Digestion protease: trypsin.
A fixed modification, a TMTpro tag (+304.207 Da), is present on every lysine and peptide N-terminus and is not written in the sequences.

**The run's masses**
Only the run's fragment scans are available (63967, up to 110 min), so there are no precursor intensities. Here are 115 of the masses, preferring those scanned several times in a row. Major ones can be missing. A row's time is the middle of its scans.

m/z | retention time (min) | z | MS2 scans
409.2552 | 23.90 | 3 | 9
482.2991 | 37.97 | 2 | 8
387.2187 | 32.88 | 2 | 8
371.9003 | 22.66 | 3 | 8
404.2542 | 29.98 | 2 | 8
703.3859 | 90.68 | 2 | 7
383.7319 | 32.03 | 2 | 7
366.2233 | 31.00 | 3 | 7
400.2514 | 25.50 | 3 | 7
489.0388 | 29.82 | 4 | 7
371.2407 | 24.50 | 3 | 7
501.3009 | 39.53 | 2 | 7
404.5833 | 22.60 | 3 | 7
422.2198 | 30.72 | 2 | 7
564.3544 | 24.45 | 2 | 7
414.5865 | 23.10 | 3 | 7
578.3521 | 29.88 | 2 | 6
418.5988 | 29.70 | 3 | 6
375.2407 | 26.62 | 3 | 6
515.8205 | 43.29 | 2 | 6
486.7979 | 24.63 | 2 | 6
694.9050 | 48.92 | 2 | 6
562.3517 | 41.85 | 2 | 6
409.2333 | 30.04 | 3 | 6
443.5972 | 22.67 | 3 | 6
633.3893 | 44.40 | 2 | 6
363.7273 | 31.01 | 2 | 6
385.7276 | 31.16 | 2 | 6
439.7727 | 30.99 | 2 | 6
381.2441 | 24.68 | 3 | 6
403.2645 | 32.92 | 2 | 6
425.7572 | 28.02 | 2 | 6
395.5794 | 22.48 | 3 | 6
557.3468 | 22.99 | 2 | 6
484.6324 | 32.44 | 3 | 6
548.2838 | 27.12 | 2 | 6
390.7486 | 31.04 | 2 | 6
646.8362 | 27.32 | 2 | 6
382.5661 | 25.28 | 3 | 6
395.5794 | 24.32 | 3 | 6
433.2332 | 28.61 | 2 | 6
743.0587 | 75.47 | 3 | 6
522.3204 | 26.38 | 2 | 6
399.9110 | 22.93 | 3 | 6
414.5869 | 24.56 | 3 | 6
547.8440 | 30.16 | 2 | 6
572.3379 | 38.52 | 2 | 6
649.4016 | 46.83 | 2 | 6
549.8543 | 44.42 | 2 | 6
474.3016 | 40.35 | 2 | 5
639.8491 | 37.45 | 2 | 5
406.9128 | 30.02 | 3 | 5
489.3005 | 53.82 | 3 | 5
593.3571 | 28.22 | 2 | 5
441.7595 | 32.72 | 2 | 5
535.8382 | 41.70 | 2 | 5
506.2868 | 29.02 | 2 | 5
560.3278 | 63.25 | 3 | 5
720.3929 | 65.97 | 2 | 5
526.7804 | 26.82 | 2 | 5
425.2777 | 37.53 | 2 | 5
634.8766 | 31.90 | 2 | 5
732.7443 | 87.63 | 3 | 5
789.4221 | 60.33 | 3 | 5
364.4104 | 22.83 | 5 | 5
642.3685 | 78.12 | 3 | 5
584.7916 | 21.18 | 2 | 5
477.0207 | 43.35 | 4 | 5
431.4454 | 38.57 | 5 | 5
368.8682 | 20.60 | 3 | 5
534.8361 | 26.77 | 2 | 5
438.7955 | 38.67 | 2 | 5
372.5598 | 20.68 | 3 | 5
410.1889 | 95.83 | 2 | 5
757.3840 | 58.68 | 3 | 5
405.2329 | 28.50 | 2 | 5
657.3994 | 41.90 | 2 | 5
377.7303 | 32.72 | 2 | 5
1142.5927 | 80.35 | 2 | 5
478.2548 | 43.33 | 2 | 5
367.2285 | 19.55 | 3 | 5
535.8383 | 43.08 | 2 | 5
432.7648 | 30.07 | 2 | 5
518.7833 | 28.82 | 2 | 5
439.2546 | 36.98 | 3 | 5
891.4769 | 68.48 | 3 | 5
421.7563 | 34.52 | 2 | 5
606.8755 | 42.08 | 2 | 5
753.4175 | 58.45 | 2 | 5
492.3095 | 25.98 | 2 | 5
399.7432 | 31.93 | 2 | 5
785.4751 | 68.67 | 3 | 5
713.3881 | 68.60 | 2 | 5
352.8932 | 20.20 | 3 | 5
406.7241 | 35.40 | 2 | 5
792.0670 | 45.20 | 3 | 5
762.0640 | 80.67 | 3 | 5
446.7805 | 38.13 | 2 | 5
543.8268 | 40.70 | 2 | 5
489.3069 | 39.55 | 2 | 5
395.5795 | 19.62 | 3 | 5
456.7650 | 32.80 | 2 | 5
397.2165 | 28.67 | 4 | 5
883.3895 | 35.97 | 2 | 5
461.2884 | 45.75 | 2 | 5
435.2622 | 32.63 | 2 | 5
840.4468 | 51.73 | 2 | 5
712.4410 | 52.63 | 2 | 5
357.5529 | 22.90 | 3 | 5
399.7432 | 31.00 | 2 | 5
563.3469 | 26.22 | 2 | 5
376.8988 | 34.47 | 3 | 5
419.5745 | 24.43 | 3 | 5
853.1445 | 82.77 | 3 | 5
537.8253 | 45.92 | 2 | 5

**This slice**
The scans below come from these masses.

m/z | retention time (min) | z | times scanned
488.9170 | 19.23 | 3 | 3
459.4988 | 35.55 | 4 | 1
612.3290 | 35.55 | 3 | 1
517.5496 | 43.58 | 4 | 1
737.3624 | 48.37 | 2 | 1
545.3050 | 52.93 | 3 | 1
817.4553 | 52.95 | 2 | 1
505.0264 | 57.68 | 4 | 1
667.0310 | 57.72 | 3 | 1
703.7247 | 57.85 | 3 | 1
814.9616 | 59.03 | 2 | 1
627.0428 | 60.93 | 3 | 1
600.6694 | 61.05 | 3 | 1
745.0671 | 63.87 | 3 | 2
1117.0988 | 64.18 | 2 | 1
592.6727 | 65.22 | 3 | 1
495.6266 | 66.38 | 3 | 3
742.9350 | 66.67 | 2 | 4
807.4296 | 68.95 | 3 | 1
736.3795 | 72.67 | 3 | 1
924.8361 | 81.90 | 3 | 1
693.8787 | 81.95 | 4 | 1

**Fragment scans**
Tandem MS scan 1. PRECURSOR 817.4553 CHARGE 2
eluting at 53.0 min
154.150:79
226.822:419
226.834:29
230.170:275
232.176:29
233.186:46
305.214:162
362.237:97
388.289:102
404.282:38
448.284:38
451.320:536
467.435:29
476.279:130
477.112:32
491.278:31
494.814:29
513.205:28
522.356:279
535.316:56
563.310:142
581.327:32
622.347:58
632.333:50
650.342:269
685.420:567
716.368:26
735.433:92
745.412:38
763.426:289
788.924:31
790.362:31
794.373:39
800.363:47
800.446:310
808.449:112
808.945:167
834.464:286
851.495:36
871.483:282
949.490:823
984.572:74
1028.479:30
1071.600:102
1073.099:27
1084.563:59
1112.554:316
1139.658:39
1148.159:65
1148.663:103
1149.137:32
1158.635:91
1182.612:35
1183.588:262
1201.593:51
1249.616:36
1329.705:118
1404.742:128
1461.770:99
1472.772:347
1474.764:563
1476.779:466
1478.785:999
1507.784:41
Call: GNSSLADYAK (0.99)
Fragment matches:
305.214 whole tag
362.237 b1
448.284 a2
451.320 y1
476.279 b2
522.356 y2
535.316 a3
563.310 b3
622.347 a4
632.333 b4-H2O
650.342 b4
685.420 y3
735.433 a5
745.412 b5-H2O
763.426 b5
800.446 y4
808.449 prec-H2O++
808.945 prec-NH3++
834.464 b6
871.483 y5
949.490 b7
984.572 y6
1071.600 y7
1084.563 a8
1112.554 b8
1158.635 y8
1183.588 b9

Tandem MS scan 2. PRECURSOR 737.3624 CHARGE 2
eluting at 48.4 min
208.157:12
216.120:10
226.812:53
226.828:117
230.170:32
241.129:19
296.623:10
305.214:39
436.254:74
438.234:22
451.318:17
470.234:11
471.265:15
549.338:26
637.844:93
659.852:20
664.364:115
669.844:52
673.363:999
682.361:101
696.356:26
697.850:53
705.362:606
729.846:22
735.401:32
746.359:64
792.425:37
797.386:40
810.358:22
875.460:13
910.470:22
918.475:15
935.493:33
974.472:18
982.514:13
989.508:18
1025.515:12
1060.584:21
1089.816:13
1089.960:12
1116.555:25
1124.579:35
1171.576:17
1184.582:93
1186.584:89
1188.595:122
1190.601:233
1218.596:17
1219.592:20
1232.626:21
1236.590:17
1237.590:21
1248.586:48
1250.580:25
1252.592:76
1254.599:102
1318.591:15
Call: MLDAGM(+15.99)NVM(+15.99)R (0.90)
Fragment matches:
305.214 whole tag
436.254 b1
471.265 y4-CH4SO
549.338 b2
664.364 b3
705.362 prec-CH4SO++
735.401 b4
746.359 y7-CH4SO
792.425 b5
810.358 y7
875.460 b6-CH4SO
974.472 y9-CH4SO
989.508 b7-CH4SO

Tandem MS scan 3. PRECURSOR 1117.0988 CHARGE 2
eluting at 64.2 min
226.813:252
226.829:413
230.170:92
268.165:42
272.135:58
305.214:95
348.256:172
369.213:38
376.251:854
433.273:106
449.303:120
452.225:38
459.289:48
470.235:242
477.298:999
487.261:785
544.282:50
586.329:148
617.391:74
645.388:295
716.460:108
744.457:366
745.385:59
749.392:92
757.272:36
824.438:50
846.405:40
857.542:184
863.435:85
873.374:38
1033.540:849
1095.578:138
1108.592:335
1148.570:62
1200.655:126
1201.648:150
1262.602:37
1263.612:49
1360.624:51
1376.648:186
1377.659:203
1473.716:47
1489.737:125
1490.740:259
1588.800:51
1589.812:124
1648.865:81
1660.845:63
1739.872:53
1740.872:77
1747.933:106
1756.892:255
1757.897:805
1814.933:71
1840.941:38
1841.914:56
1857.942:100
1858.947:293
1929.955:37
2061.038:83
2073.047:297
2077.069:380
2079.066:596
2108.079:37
Call: ATPAVINNDGLNYVPTNR (0.99)
Fragment matches:
268.165 int(PAV)
272.135 y2-NH3
305.214 whole tag
348.256 a1
369.213 int(TPAV)
376.251 b1
449.303 a2
459.289 b2-H2O
470.235 y4-NH3
477.298 b2
487.261 y4
586.329 y5
617.391 a4
645.388 b4
716.460 a5
744.457 b5
749.392 y6
846.405 y7-NH3
857.542 b6
863.435 y7
1033.540 y9
1108.592 prec-NH3++
1148.570 y10
1200.655 b9
1201.648 b9 iso1
1262.602 y11
1263.612 y11 iso1
1376.648 y12
1377.659 y12 iso1
1489.737 y13
1588.800 y14
1739.872 y16-NH3
1740.872 y16-NH3 iso1
1756.892 y16
1857.942 y17

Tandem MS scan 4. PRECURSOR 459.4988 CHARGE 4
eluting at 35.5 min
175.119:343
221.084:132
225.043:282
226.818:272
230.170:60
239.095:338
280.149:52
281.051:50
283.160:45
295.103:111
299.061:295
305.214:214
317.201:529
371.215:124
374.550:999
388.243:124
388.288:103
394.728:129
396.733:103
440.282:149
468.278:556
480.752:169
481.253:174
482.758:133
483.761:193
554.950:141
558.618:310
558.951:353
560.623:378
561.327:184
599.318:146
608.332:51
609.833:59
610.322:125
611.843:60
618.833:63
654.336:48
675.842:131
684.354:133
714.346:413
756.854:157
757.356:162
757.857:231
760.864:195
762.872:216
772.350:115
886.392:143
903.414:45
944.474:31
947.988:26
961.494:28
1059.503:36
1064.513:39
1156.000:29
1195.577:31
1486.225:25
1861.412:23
Call: YMDGDKEGRR (0.99)
Fragment matches:
175.119 y1
305.214 whole tag
317.201 y5+++
371.215 y3-NH3
374.550 y7+++
388.243 y3
440.282 a1
468.278 b1
561.327 y7++
599.318 b2
609.833 y8-H2O++
610.322 y8-NH3++
618.833 y8++
675.842 y9-NH3++
684.354 y9++
714.346 b3
886.392 b5

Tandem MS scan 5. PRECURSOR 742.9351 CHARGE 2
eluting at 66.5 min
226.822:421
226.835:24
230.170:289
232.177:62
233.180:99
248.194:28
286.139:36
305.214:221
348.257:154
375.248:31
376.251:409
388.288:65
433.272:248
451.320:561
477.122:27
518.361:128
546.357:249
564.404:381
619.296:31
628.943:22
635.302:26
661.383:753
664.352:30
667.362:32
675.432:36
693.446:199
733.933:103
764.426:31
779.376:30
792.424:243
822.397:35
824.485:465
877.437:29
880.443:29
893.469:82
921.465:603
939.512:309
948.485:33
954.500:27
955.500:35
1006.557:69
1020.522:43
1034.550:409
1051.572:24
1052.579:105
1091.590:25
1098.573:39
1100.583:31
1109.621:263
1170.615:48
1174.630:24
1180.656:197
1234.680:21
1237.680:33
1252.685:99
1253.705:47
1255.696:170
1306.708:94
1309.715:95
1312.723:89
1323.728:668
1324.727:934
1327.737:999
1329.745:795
Call: AGIDMELK (0.99)
Fragment matches:
286.139 int(GID)
305.214 whole tag
348.257 a1
376.251 b1
433.272 b2
451.320 y1
518.361 a3
546.357 b3
564.404 y2
661.383 b4
675.432 y3-H2O
693.446 y3
733.933 prec-H2O++
764.426 a5
792.424 b5
824.485 y4
893.469 a6
921.465 b6
939.512 y5
1006.557 a7
1034.550 b7
1109.621 y7

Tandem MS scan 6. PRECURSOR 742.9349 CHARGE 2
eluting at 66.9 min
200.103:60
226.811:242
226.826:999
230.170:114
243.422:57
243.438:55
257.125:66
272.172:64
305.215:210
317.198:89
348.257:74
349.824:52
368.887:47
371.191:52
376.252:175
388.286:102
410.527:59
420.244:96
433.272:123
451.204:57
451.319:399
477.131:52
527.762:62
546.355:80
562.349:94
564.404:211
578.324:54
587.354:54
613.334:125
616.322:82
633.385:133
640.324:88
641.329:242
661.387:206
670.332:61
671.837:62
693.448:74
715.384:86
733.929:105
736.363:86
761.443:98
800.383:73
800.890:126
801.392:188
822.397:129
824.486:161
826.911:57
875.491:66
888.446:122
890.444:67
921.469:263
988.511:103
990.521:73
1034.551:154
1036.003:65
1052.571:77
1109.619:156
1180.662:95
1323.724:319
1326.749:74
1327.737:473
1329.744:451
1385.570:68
The same precursor as scan 5 and at about the same time. Recurring here: scan 5's b4, b6, b7, y1, y2, y3, y4 and y7.
Call: AGIDMELK (0.99)
Fragment matches:
305.215 whole tag
348.257 a1
376.252 b1
433.272 b2
451.319 y1
546.355 b3
564.404 y2
633.385 a4
661.387 b4
693.448 y3
733.929 prec-H2O++
824.486 y4
921.469 b6
1034.551 b7
1109.619 y7

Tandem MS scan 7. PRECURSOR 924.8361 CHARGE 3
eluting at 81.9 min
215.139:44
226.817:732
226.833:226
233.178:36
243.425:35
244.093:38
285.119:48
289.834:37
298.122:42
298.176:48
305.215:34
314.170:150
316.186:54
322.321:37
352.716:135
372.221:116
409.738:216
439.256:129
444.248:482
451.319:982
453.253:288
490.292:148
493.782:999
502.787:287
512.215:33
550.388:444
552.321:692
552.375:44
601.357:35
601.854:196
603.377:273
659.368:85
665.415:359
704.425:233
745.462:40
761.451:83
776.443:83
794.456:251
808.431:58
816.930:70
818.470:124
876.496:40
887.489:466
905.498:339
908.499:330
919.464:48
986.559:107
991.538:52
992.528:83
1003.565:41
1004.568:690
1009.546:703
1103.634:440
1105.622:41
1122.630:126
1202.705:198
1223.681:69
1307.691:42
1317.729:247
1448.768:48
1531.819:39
Call: GQLTGGSVVVDMTTITNEDVK (0.99)
Fragment matches:
215.139 int(LT)
244.093 int(NE)
298.176 int(TTI-H2O)
305.215 whole tag
314.170 int(VVD)
316.186 int(TTI)
451.319 y1
490.292 b2
550.388 y2
603.377 b3
665.415 y3
704.425 b4
761.451 b5
776.443 y4-H2O
794.456 y4
818.470 b6
887.489 b7-H2O
905.498 b7
908.499 y5
986.559 b8-H2O
991.538 y6-H2O
992.528 y6-NH3
1004.568 b8
1009.546 y6
1103.634 b9
1122.630 y7
1202.705 b10
1223.681 y8
1307.691 y9-NH3
1317.729 b11
1448.768 b12
1531.819 b13-H2O

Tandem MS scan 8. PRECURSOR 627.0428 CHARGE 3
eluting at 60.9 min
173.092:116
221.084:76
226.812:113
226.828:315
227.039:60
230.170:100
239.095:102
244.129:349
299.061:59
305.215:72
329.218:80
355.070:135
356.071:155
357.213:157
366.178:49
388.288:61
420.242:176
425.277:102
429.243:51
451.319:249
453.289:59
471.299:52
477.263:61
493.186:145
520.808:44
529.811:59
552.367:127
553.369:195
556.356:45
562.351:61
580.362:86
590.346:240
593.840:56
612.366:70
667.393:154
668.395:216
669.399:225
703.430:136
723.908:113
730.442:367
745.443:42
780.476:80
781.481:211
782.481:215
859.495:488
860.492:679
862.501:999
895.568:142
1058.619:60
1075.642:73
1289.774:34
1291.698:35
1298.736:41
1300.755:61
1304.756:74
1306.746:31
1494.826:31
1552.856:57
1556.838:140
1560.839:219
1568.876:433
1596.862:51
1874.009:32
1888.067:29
Call: DGIITPERLEK (0.99)
Fragment matches:
305.215 whole tag
420.242 b1
425.277 y4++
451.319 y1
477.263 b2
529.811 y6-NH3++
562.351 a3
580.362 y2
590.346 b3
593.840 b8++
703.430 b4
730.442 y10++
1058.619 y6-NH3
1075.642 y6
1289.774 y8

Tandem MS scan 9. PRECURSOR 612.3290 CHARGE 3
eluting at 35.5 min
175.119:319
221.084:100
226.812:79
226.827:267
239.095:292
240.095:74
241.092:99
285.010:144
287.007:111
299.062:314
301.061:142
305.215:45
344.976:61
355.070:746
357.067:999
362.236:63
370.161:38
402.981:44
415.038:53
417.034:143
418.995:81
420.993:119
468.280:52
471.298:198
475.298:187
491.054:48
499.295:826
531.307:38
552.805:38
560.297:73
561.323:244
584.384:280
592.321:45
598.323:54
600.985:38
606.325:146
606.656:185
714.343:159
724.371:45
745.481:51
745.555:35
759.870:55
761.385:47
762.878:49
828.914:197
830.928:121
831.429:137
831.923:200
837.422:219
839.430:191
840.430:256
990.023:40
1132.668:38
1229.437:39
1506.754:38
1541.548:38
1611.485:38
Same neutral mass as scan 4, at another charge and at about the same time. Recurring here: that scan's b1, b3, y1 and y7++.
Call: YMDGDKEGRR (0.95)
Fragment matches:
175.119 y1
305.215 whole tag
468.280 b1
475.298 y5++
552.805 y7-NH3++
561.323 y7++
606.325 prec-H2O+++
606.656 prec-NH3+++
714.343 b3
724.371 b7++
830.928 b9++
831.429 b9++ iso1

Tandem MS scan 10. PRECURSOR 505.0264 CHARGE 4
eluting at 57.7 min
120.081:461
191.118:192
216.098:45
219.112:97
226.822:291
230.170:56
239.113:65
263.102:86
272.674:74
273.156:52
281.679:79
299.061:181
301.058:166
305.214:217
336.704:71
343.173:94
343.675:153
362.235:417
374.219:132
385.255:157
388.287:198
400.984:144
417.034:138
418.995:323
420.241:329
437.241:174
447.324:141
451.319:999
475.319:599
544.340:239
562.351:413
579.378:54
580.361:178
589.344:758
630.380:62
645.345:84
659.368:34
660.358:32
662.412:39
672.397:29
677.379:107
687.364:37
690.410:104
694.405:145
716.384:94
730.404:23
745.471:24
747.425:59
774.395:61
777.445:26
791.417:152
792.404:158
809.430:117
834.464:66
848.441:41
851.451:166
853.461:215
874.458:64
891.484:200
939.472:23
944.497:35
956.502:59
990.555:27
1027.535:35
Call: GLSQGSGVAFDNEK (0.99)
Fragment matches:
120.081 immonium F
191.118 int(AF-CO)
216.098 int(SQ)
219.112 int(AF)
263.102 int(FD)
281.679 y2-H2O++
305.214 whole tag
362.235 b1
447.324 a2
451.319 y1
475.319 b2
544.340 b3-H2O
562.351 b3
580.361 y2
662.412 a4
672.397 b4-H2O
677.379 y3-NH3
690.410 b4
694.405 y3
730.404 b5-NH3
747.425 b5
791.417 y4-H2O
792.404 y4-NH3
809.430 y4
834.464 b6
874.458 b7-NH3
891.484 b7
939.472 y5-NH3
956.502 y5
990.555 b8
1027.535 y6

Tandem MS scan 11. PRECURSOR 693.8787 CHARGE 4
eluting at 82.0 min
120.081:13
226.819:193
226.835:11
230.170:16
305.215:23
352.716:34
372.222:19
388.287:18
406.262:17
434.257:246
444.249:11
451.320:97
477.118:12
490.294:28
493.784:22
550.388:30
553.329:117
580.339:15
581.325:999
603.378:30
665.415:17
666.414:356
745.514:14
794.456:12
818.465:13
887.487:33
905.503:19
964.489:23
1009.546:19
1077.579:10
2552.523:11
The same neutral mass as scan 7, at another charge and at about the same time. Recurring here: scan 7's b3, b6, b7, y1, y2, y3, y4 and y6.
Call: GQLTGGSVVVDMTTITNEDVK (0.90)
Fragment matches:
305.215 whole tag
451.320 y1
490.294 b2
550.388 y2
603.378 b3
665.415 y3
794.456 y4
818.465 b6
887.487 b7-H2O
905.503 b7
1009.546 y6

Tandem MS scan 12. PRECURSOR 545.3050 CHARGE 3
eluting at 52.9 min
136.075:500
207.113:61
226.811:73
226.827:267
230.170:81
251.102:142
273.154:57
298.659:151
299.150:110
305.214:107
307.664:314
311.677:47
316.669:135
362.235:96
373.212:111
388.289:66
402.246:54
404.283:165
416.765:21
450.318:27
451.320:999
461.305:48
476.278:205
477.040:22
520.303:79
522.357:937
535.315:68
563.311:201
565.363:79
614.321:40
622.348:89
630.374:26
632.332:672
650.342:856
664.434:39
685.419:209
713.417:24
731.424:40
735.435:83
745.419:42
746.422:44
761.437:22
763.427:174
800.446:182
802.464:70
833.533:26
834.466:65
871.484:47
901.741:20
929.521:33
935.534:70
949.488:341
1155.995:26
Same neutral mass as scan 1, at another charge and at about the same time. Shared peaks include that scan's b5, b6, b7, y1, y2, y3, y4 and y5.
Call: GNSSLADYAK (0.99)
Fragment matches:
136.075 immonium Y
305.214 whole tag
362.235 b1
451.320 y1
476.278 b2
522.357 y2
535.315 a3
563.311 b3
622.348 a4
632.332 b4-H2O
650.342 b4
685.419 y3
735.435 a5
745.419 b5-H2O
763.427 b5
800.446 y4
834.466 b6
871.484 y5
949.488 b7

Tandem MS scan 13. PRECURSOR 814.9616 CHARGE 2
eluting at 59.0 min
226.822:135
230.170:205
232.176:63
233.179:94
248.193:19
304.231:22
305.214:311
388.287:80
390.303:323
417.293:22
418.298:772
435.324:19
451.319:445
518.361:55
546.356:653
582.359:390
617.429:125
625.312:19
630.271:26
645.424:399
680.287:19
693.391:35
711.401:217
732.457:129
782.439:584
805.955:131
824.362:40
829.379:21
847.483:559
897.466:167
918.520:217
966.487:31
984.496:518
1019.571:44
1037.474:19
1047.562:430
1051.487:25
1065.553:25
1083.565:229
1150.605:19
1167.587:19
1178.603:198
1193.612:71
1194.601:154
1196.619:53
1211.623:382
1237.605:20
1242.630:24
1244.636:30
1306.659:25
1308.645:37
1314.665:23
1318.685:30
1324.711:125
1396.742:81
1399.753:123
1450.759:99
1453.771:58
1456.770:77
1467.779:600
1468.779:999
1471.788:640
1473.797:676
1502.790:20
Call: IQVSDAEMK (0.99)
Fragment matches:
305.214 whole tag
390.303 a1
418.298 b1
451.319 y1
518.361 a2
546.356 b2
582.359 y2
617.429 a3
645.424 b3
693.391 y3-H2O
711.401 y3
732.457 b4
782.439 y4
805.955 prec-H2O++
847.483 b5
897.466 y5
918.520 b6
966.487 y6-H2O
984.496 y6
1019.571 a7
1047.562 b7
1065.553 y7-H2O
1083.565 y7
1150.605 a8
1178.603 b8
1193.612 y8-H2O
1194.601 y8-NH3
1211.623 y8

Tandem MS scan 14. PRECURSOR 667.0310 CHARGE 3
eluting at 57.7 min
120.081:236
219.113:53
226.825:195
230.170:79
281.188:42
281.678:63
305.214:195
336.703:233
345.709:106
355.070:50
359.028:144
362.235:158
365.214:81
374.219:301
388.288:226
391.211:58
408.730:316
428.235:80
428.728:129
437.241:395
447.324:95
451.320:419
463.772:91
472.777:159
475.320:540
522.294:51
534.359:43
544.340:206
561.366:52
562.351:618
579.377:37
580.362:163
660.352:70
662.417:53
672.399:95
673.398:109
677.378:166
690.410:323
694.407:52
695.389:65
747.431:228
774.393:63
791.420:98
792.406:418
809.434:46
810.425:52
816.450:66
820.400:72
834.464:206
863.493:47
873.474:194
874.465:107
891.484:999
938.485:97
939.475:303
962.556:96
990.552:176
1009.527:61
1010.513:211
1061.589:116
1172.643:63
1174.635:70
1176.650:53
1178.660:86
Call: not identified

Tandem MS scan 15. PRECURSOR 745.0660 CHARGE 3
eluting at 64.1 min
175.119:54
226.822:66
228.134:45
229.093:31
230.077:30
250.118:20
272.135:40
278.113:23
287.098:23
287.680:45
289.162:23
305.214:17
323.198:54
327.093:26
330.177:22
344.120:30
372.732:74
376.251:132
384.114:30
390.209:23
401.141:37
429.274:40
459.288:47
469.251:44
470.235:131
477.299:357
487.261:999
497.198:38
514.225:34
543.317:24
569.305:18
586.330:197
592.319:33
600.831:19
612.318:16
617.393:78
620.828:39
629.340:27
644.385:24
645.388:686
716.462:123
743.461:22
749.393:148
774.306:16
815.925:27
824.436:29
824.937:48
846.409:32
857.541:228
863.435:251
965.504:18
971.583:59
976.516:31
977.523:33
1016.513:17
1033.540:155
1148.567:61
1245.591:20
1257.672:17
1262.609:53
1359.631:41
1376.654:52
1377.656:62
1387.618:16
The same neutral mass as scan 3, in a different charge state and at about the same time. Recurring here: that scan's y4, y5, y6, y7, y9, y10, y11 and y12.
Call: ATPAVINNDGLNYVPTNR (0.99)
Fragment matches:
175.119 y1
228.134 int(IN)
229.093 int(NN)
230.077 int(ND)
250.118 int(NY-CO)
272.135 y2-NH3
278.113 int(NY)
287.098 int(NDG)
289.162 y2
305.214 whole tag
344.120 int(NND)
376.251 b1
390.209 y3
401.141 int(NNDG)
459.288 b2-H2O
469.251 y4-H2O
470.235 y4-NH3
477.299 b2
487.261 y4
569.305 y5-NH3
586.330 y5
617.393 a4
645.388 b4
749.393 y6
846.409 y7-NH3
857.541 b6
863.435 y7
971.583 b7
976.516 y8
977.523 y8 iso1
1016.513 y9-NH3
1033.540 y9
1148.567 y10
1245.591 y11-NH3
1257.672 b10
1262.609 y11
1359.631 y12-NH3
1376.654 y12
1377.656 y12 iso1

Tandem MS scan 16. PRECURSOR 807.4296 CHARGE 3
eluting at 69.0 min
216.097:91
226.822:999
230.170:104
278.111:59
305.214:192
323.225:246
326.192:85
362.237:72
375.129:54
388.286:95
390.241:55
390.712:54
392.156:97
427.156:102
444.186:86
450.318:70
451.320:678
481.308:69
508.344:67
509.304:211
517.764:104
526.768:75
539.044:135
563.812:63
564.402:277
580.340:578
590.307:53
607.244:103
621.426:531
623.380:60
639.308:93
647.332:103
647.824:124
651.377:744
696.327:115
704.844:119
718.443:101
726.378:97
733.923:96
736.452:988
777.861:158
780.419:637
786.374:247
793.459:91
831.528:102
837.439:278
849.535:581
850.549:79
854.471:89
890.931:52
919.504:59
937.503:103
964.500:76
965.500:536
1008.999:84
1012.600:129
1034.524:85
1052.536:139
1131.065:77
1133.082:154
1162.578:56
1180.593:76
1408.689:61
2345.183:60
Call: GFAAEGQSQNNYLN(+0.98)GLK (0.99)
Fragment matches:
216.097 int(QS)
278.111 int(NY)
305.214 whole tag
362.237 b1
392.156 int(NNY)
444.186 int(SQNN)
451.320 y1
481.308 a2
509.304 b2
564.402 y2
580.340 b3
621.426 y3
623.380 a4
651.377 b4
718.443 y4-H2O
736.452 y4
780.419 b5
837.439 b6
849.535 y5
937.503 a7
965.500 b7
1012.600 y6
1034.524 b8-H2O
1052.536 b8
1162.578 b9-H2O
1180.593 b9

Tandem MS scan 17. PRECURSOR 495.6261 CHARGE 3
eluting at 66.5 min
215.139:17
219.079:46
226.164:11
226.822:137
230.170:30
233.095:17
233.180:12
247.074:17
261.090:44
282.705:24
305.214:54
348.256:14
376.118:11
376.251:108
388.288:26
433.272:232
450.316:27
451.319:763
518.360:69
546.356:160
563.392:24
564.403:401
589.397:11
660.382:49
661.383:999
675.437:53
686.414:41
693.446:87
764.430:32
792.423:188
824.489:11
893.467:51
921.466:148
Same neutral mass as scan 5, in a different charge state and at about the same time. Shared peaks include that scan's b3, b4, b5, b6, y1, y2, y3 and y4.
Call: AGIDMELK (0.99)
Fragment matches:
219.079 int(DM-CO)
226.164 y1++
233.095 int(ME-CO)
247.074 int(DM)
261.090 int(ME)
282.705 y2++
305.214 whole tag
348.256 a1
376.118 int(DME)
376.251 b1
433.272 b2
451.319 y1
518.360 a3
546.356 b3
564.403 y2
661.383 b4
675.437 y3-H2O
693.446 y3
764.430 a5
792.423 b5
824.489 y4
893.467 a6
921.466 b6

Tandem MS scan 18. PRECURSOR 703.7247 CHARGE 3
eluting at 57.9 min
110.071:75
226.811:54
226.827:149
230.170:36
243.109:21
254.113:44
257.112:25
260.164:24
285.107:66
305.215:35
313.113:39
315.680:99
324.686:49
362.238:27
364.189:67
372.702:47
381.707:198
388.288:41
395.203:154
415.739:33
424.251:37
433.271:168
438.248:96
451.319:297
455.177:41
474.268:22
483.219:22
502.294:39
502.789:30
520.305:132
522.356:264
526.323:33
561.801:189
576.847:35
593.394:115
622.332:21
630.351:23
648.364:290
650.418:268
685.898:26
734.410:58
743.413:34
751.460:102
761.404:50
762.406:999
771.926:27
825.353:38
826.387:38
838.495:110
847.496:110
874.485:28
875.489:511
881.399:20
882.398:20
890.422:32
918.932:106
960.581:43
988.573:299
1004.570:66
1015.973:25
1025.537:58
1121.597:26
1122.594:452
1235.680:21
Call: unknown

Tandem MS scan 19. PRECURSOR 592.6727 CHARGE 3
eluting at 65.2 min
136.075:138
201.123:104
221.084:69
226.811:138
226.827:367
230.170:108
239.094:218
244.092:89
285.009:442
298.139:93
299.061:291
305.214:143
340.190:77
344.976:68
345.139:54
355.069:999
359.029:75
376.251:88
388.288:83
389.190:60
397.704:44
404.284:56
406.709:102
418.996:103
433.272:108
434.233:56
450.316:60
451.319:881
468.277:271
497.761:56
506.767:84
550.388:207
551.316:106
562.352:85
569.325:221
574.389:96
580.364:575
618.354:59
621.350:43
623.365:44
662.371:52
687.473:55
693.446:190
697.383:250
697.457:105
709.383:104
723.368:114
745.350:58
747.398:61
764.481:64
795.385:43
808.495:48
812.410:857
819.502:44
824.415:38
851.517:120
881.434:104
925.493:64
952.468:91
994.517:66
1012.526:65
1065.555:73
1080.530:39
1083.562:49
Call: YTQDISALEK (0.99)
Fragment matches:
136.075 immonium Y
201.123 int(IS)
244.092 int(QD)
305.214 whole tag
345.139 int(TQD)
451.319 y1
468.277 b1
551.316 b2-H2O
562.352 y2-H2O
569.325 b2
580.364 y2
693.446 y3
697.383 b3
764.481 y4
795.385 b4-NH3
812.410 b4
851.517 y5
925.493 b5
994.517 b6-H2O
1012.526 b6
1065.555 b7-H2O
1083.562 b7
Probable second peptide in the scan: VIGITNEEAISTAR, 3+, precursor 593.34. Ions: y4 434.233, b3 574.389, y6 618.354, b4 687.473, y7 747.398

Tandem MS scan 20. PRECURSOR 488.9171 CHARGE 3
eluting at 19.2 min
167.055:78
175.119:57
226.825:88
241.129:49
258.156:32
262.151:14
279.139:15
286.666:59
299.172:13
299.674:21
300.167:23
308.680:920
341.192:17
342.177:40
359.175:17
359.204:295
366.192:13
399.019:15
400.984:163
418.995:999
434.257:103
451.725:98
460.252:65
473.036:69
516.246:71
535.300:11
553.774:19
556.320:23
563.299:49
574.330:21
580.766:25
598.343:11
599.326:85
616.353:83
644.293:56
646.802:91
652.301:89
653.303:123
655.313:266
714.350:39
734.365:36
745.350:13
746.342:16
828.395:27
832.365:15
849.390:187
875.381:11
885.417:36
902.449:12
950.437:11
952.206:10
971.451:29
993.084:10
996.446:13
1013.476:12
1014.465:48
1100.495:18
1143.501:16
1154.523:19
Call: EEGNDTRPSR (0.99)
Fragment matches:
175.119 y1
258.156 y4++
262.151 y2
299.674 y5-H2O++
300.167 y5-NH3++
308.680 y5++
341.192 y3-H2O
342.177 y3-NH3
359.204 y3
366.192 y6++
434.257 b1
451.725 y8++
516.246 y9++
535.300 a2
553.774 b7++
563.299 b2
598.343 y5-H2O
599.326 y5-NH3
616.353 y5
714.350 y6-NH3
734.365 b4
828.395 y7-NH3
832.365 b5-NH3
849.390 b5
885.417 y8-NH3
902.449 y8
950.437 b6
1013.476 y9-H2O
1014.465 y9-NH3

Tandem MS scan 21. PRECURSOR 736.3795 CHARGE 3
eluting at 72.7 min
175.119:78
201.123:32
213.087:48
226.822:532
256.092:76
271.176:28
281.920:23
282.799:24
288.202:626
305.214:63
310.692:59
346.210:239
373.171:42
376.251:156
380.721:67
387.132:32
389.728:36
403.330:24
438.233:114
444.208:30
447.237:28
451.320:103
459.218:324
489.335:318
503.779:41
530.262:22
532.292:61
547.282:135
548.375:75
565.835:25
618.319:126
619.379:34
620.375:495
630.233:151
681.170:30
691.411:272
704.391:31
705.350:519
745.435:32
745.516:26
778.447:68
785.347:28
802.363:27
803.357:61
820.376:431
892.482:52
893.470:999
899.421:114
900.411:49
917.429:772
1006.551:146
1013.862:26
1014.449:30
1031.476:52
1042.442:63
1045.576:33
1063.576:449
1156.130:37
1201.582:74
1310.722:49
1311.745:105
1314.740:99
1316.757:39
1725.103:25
Call: AIMASDLGLNPN(+0.98)SAGSDIR (0.99)
Fragment matches:
175.119 y1
213.087 int(PN(+0.98))
271.176 y2-NH3
288.202 y2
305.214 whole tag
373.171 int(SDLG)
376.251 b1
459.218 y9++
489.335 b2
547.282 y5
618.319 y6
620.375 b3
691.411 b4
705.350 y7
778.447 b5
802.363 y8-H2O
803.357 y8-NH3
820.376 y8
893.470 b6
899.421 y9-H2O
900.411 y9-NH3
917.429 y9
1006.551 b7
1014.449 y10-NH3
1031.476 y10
1063.576 b8
1201.582 y12

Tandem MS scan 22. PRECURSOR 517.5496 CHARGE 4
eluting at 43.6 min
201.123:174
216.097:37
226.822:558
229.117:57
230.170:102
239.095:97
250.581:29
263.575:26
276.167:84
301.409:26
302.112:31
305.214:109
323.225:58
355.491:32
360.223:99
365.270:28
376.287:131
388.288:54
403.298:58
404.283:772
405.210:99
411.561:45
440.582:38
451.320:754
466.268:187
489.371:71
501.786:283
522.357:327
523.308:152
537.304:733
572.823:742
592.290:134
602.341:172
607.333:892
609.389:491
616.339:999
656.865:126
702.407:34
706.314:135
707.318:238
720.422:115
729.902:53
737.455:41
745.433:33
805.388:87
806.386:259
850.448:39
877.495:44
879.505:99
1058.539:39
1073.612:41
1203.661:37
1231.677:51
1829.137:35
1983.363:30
Call: RLNNEAAASVQSAK (0.99)
Fragment matches:
216.097 int(QS)
305.214 whole tag
360.223 y4-H2O++
451.320 y1
466.268 b5++
501.786 b6++
522.357 y2
537.304 b7++
572.823 b8++
607.333 b9-H2O++
609.389 y3
616.339 b9++
656.865 b10-H2O++
720.422 y4-NH3
729.902 b11++
737.455 y4
1073.612 b7
1231.677 b9

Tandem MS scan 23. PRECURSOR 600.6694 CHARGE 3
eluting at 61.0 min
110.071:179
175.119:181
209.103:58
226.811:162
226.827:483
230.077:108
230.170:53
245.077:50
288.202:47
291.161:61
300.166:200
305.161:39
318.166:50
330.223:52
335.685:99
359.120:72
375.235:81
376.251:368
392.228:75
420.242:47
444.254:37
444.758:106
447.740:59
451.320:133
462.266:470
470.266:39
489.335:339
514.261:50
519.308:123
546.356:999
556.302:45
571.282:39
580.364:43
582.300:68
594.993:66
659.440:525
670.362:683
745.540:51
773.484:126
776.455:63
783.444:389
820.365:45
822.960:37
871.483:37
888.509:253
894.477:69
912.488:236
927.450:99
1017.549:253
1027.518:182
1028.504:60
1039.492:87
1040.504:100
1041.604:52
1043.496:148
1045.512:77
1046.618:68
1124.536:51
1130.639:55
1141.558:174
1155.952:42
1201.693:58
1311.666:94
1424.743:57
Call: ALGLNDELAHSSIR (0.99)
Fragment matches:
110.071 immonium H
175.119 y1
209.103 int(AH)
230.077 int(ND)
245.077 int(DE)
288.202 y2
291.161 y5-H2O++
300.166 y5++
335.685 y6++
359.120 int(NDE)
375.235 y3
376.251 b1
392.228 y7++
444.254 y4-H2O
447.740 y8-H2O++
462.266 y4
489.335 b2
514.261 y9++
546.356 b3
571.282 y10++
582.300 y5-NH3
594.993 prec-NH3+++
659.440 b4
670.362 y6
773.484 b5
783.444 y7
871.483 b6-NH3
888.509 b6
894.477 y8-H2O
912.488 y8
1017.549 b7
1027.518 y9
1124.536 y10-NH3
1130.639 b8
1141.558 y10
1311.666 y12
1424.743 y13

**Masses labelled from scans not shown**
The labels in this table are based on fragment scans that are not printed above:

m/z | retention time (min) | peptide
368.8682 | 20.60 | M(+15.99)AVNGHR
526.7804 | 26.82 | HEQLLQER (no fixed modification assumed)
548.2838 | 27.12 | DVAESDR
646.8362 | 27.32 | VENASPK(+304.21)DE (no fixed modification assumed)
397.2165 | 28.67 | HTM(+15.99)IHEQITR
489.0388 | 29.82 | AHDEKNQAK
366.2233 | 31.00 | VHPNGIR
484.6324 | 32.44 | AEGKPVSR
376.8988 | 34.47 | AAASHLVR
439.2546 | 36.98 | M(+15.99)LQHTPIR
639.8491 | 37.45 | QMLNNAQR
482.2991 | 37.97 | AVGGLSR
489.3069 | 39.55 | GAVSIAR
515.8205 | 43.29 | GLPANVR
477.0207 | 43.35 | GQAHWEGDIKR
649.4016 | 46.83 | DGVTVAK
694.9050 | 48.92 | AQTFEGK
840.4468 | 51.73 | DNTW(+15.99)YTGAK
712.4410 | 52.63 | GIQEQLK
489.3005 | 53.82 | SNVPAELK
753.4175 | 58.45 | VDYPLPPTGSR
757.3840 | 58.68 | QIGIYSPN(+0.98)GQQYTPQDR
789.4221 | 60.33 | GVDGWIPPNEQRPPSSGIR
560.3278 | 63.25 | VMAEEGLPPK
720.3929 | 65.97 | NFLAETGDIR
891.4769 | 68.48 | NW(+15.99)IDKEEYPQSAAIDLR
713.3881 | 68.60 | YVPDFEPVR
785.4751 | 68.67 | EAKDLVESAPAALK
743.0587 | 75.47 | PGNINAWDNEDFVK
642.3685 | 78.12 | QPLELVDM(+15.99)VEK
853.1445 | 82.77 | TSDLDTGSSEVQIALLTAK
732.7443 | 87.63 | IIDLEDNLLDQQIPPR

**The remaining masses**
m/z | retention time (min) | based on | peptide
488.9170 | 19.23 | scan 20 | EEGNDTRPSR
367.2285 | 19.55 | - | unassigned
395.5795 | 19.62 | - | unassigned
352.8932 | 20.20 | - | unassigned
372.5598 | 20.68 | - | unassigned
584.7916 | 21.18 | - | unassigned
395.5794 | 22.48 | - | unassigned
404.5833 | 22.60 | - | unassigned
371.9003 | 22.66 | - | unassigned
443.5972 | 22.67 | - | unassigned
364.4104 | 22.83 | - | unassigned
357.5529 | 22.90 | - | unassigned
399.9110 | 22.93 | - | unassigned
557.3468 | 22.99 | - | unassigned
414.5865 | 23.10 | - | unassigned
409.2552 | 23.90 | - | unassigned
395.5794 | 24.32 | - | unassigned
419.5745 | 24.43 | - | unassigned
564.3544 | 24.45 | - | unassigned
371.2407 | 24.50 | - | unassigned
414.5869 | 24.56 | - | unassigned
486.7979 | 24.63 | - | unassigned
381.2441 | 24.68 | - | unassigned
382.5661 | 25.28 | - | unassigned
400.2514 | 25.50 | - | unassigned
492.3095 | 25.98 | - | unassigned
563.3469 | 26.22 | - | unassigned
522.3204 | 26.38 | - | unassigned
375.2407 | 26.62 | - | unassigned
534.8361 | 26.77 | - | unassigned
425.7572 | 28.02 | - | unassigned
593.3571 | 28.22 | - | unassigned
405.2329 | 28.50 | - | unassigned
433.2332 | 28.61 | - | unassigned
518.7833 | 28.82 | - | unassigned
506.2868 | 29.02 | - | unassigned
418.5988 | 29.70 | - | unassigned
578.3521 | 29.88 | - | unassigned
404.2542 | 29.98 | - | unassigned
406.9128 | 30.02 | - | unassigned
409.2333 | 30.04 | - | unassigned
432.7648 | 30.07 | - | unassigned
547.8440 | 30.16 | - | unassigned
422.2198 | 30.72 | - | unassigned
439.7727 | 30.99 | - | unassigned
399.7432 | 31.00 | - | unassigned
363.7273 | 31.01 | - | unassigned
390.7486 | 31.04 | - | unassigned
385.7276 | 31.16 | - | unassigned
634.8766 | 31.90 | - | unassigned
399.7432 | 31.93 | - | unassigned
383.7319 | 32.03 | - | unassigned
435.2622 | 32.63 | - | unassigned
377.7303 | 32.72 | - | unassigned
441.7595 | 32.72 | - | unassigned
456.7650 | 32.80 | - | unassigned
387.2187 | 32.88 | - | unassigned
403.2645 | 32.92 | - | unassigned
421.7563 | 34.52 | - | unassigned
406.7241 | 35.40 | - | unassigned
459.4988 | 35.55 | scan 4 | YMDGDKEGRR
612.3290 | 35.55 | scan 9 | YMDGDKEGRR
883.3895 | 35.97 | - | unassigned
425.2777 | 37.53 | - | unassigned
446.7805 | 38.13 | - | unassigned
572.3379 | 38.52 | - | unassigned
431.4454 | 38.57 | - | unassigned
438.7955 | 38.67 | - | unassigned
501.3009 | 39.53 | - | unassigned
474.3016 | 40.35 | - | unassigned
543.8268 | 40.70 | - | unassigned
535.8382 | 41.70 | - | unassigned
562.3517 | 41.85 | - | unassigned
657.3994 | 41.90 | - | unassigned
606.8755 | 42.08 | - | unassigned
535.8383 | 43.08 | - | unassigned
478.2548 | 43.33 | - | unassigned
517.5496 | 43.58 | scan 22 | RLNNEAAASVQSAK
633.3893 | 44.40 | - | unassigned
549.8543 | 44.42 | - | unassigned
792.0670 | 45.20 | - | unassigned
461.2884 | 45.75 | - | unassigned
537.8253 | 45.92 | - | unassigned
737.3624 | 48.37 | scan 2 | MLDAGM(+15.99)NVM(+15.99)R
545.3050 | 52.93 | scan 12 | GNSSLADYAK
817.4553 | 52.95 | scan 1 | GNSSLADYAK
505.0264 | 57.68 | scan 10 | GLSQGSGVAFDNEK
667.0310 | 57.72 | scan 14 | unassigned
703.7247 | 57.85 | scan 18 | unassigned
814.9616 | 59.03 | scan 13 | IQVSDAEMK
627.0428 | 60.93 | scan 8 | DGIITPERLEK
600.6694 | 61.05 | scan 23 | ALGLNDELAHSSIR
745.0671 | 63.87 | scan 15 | ATPAVINNDGLNYVPTNR
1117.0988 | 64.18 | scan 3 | ATPAVINNDGLNYVPTNR
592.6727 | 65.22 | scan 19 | YTQDISALEK
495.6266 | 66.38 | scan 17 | AGIDMELK
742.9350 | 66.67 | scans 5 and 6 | AGIDMELK
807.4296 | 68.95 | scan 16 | GFAAEGQSQNNYLN(+0.98)GLK
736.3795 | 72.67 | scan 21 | AIMASDLGLNPN(+0.98)SAGSDIR
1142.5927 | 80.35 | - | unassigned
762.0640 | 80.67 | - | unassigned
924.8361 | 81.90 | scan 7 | GQLTGGSVVVDMTTITNEDVK
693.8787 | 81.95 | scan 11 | GQLTGGSVVVDMTTITNEDVK
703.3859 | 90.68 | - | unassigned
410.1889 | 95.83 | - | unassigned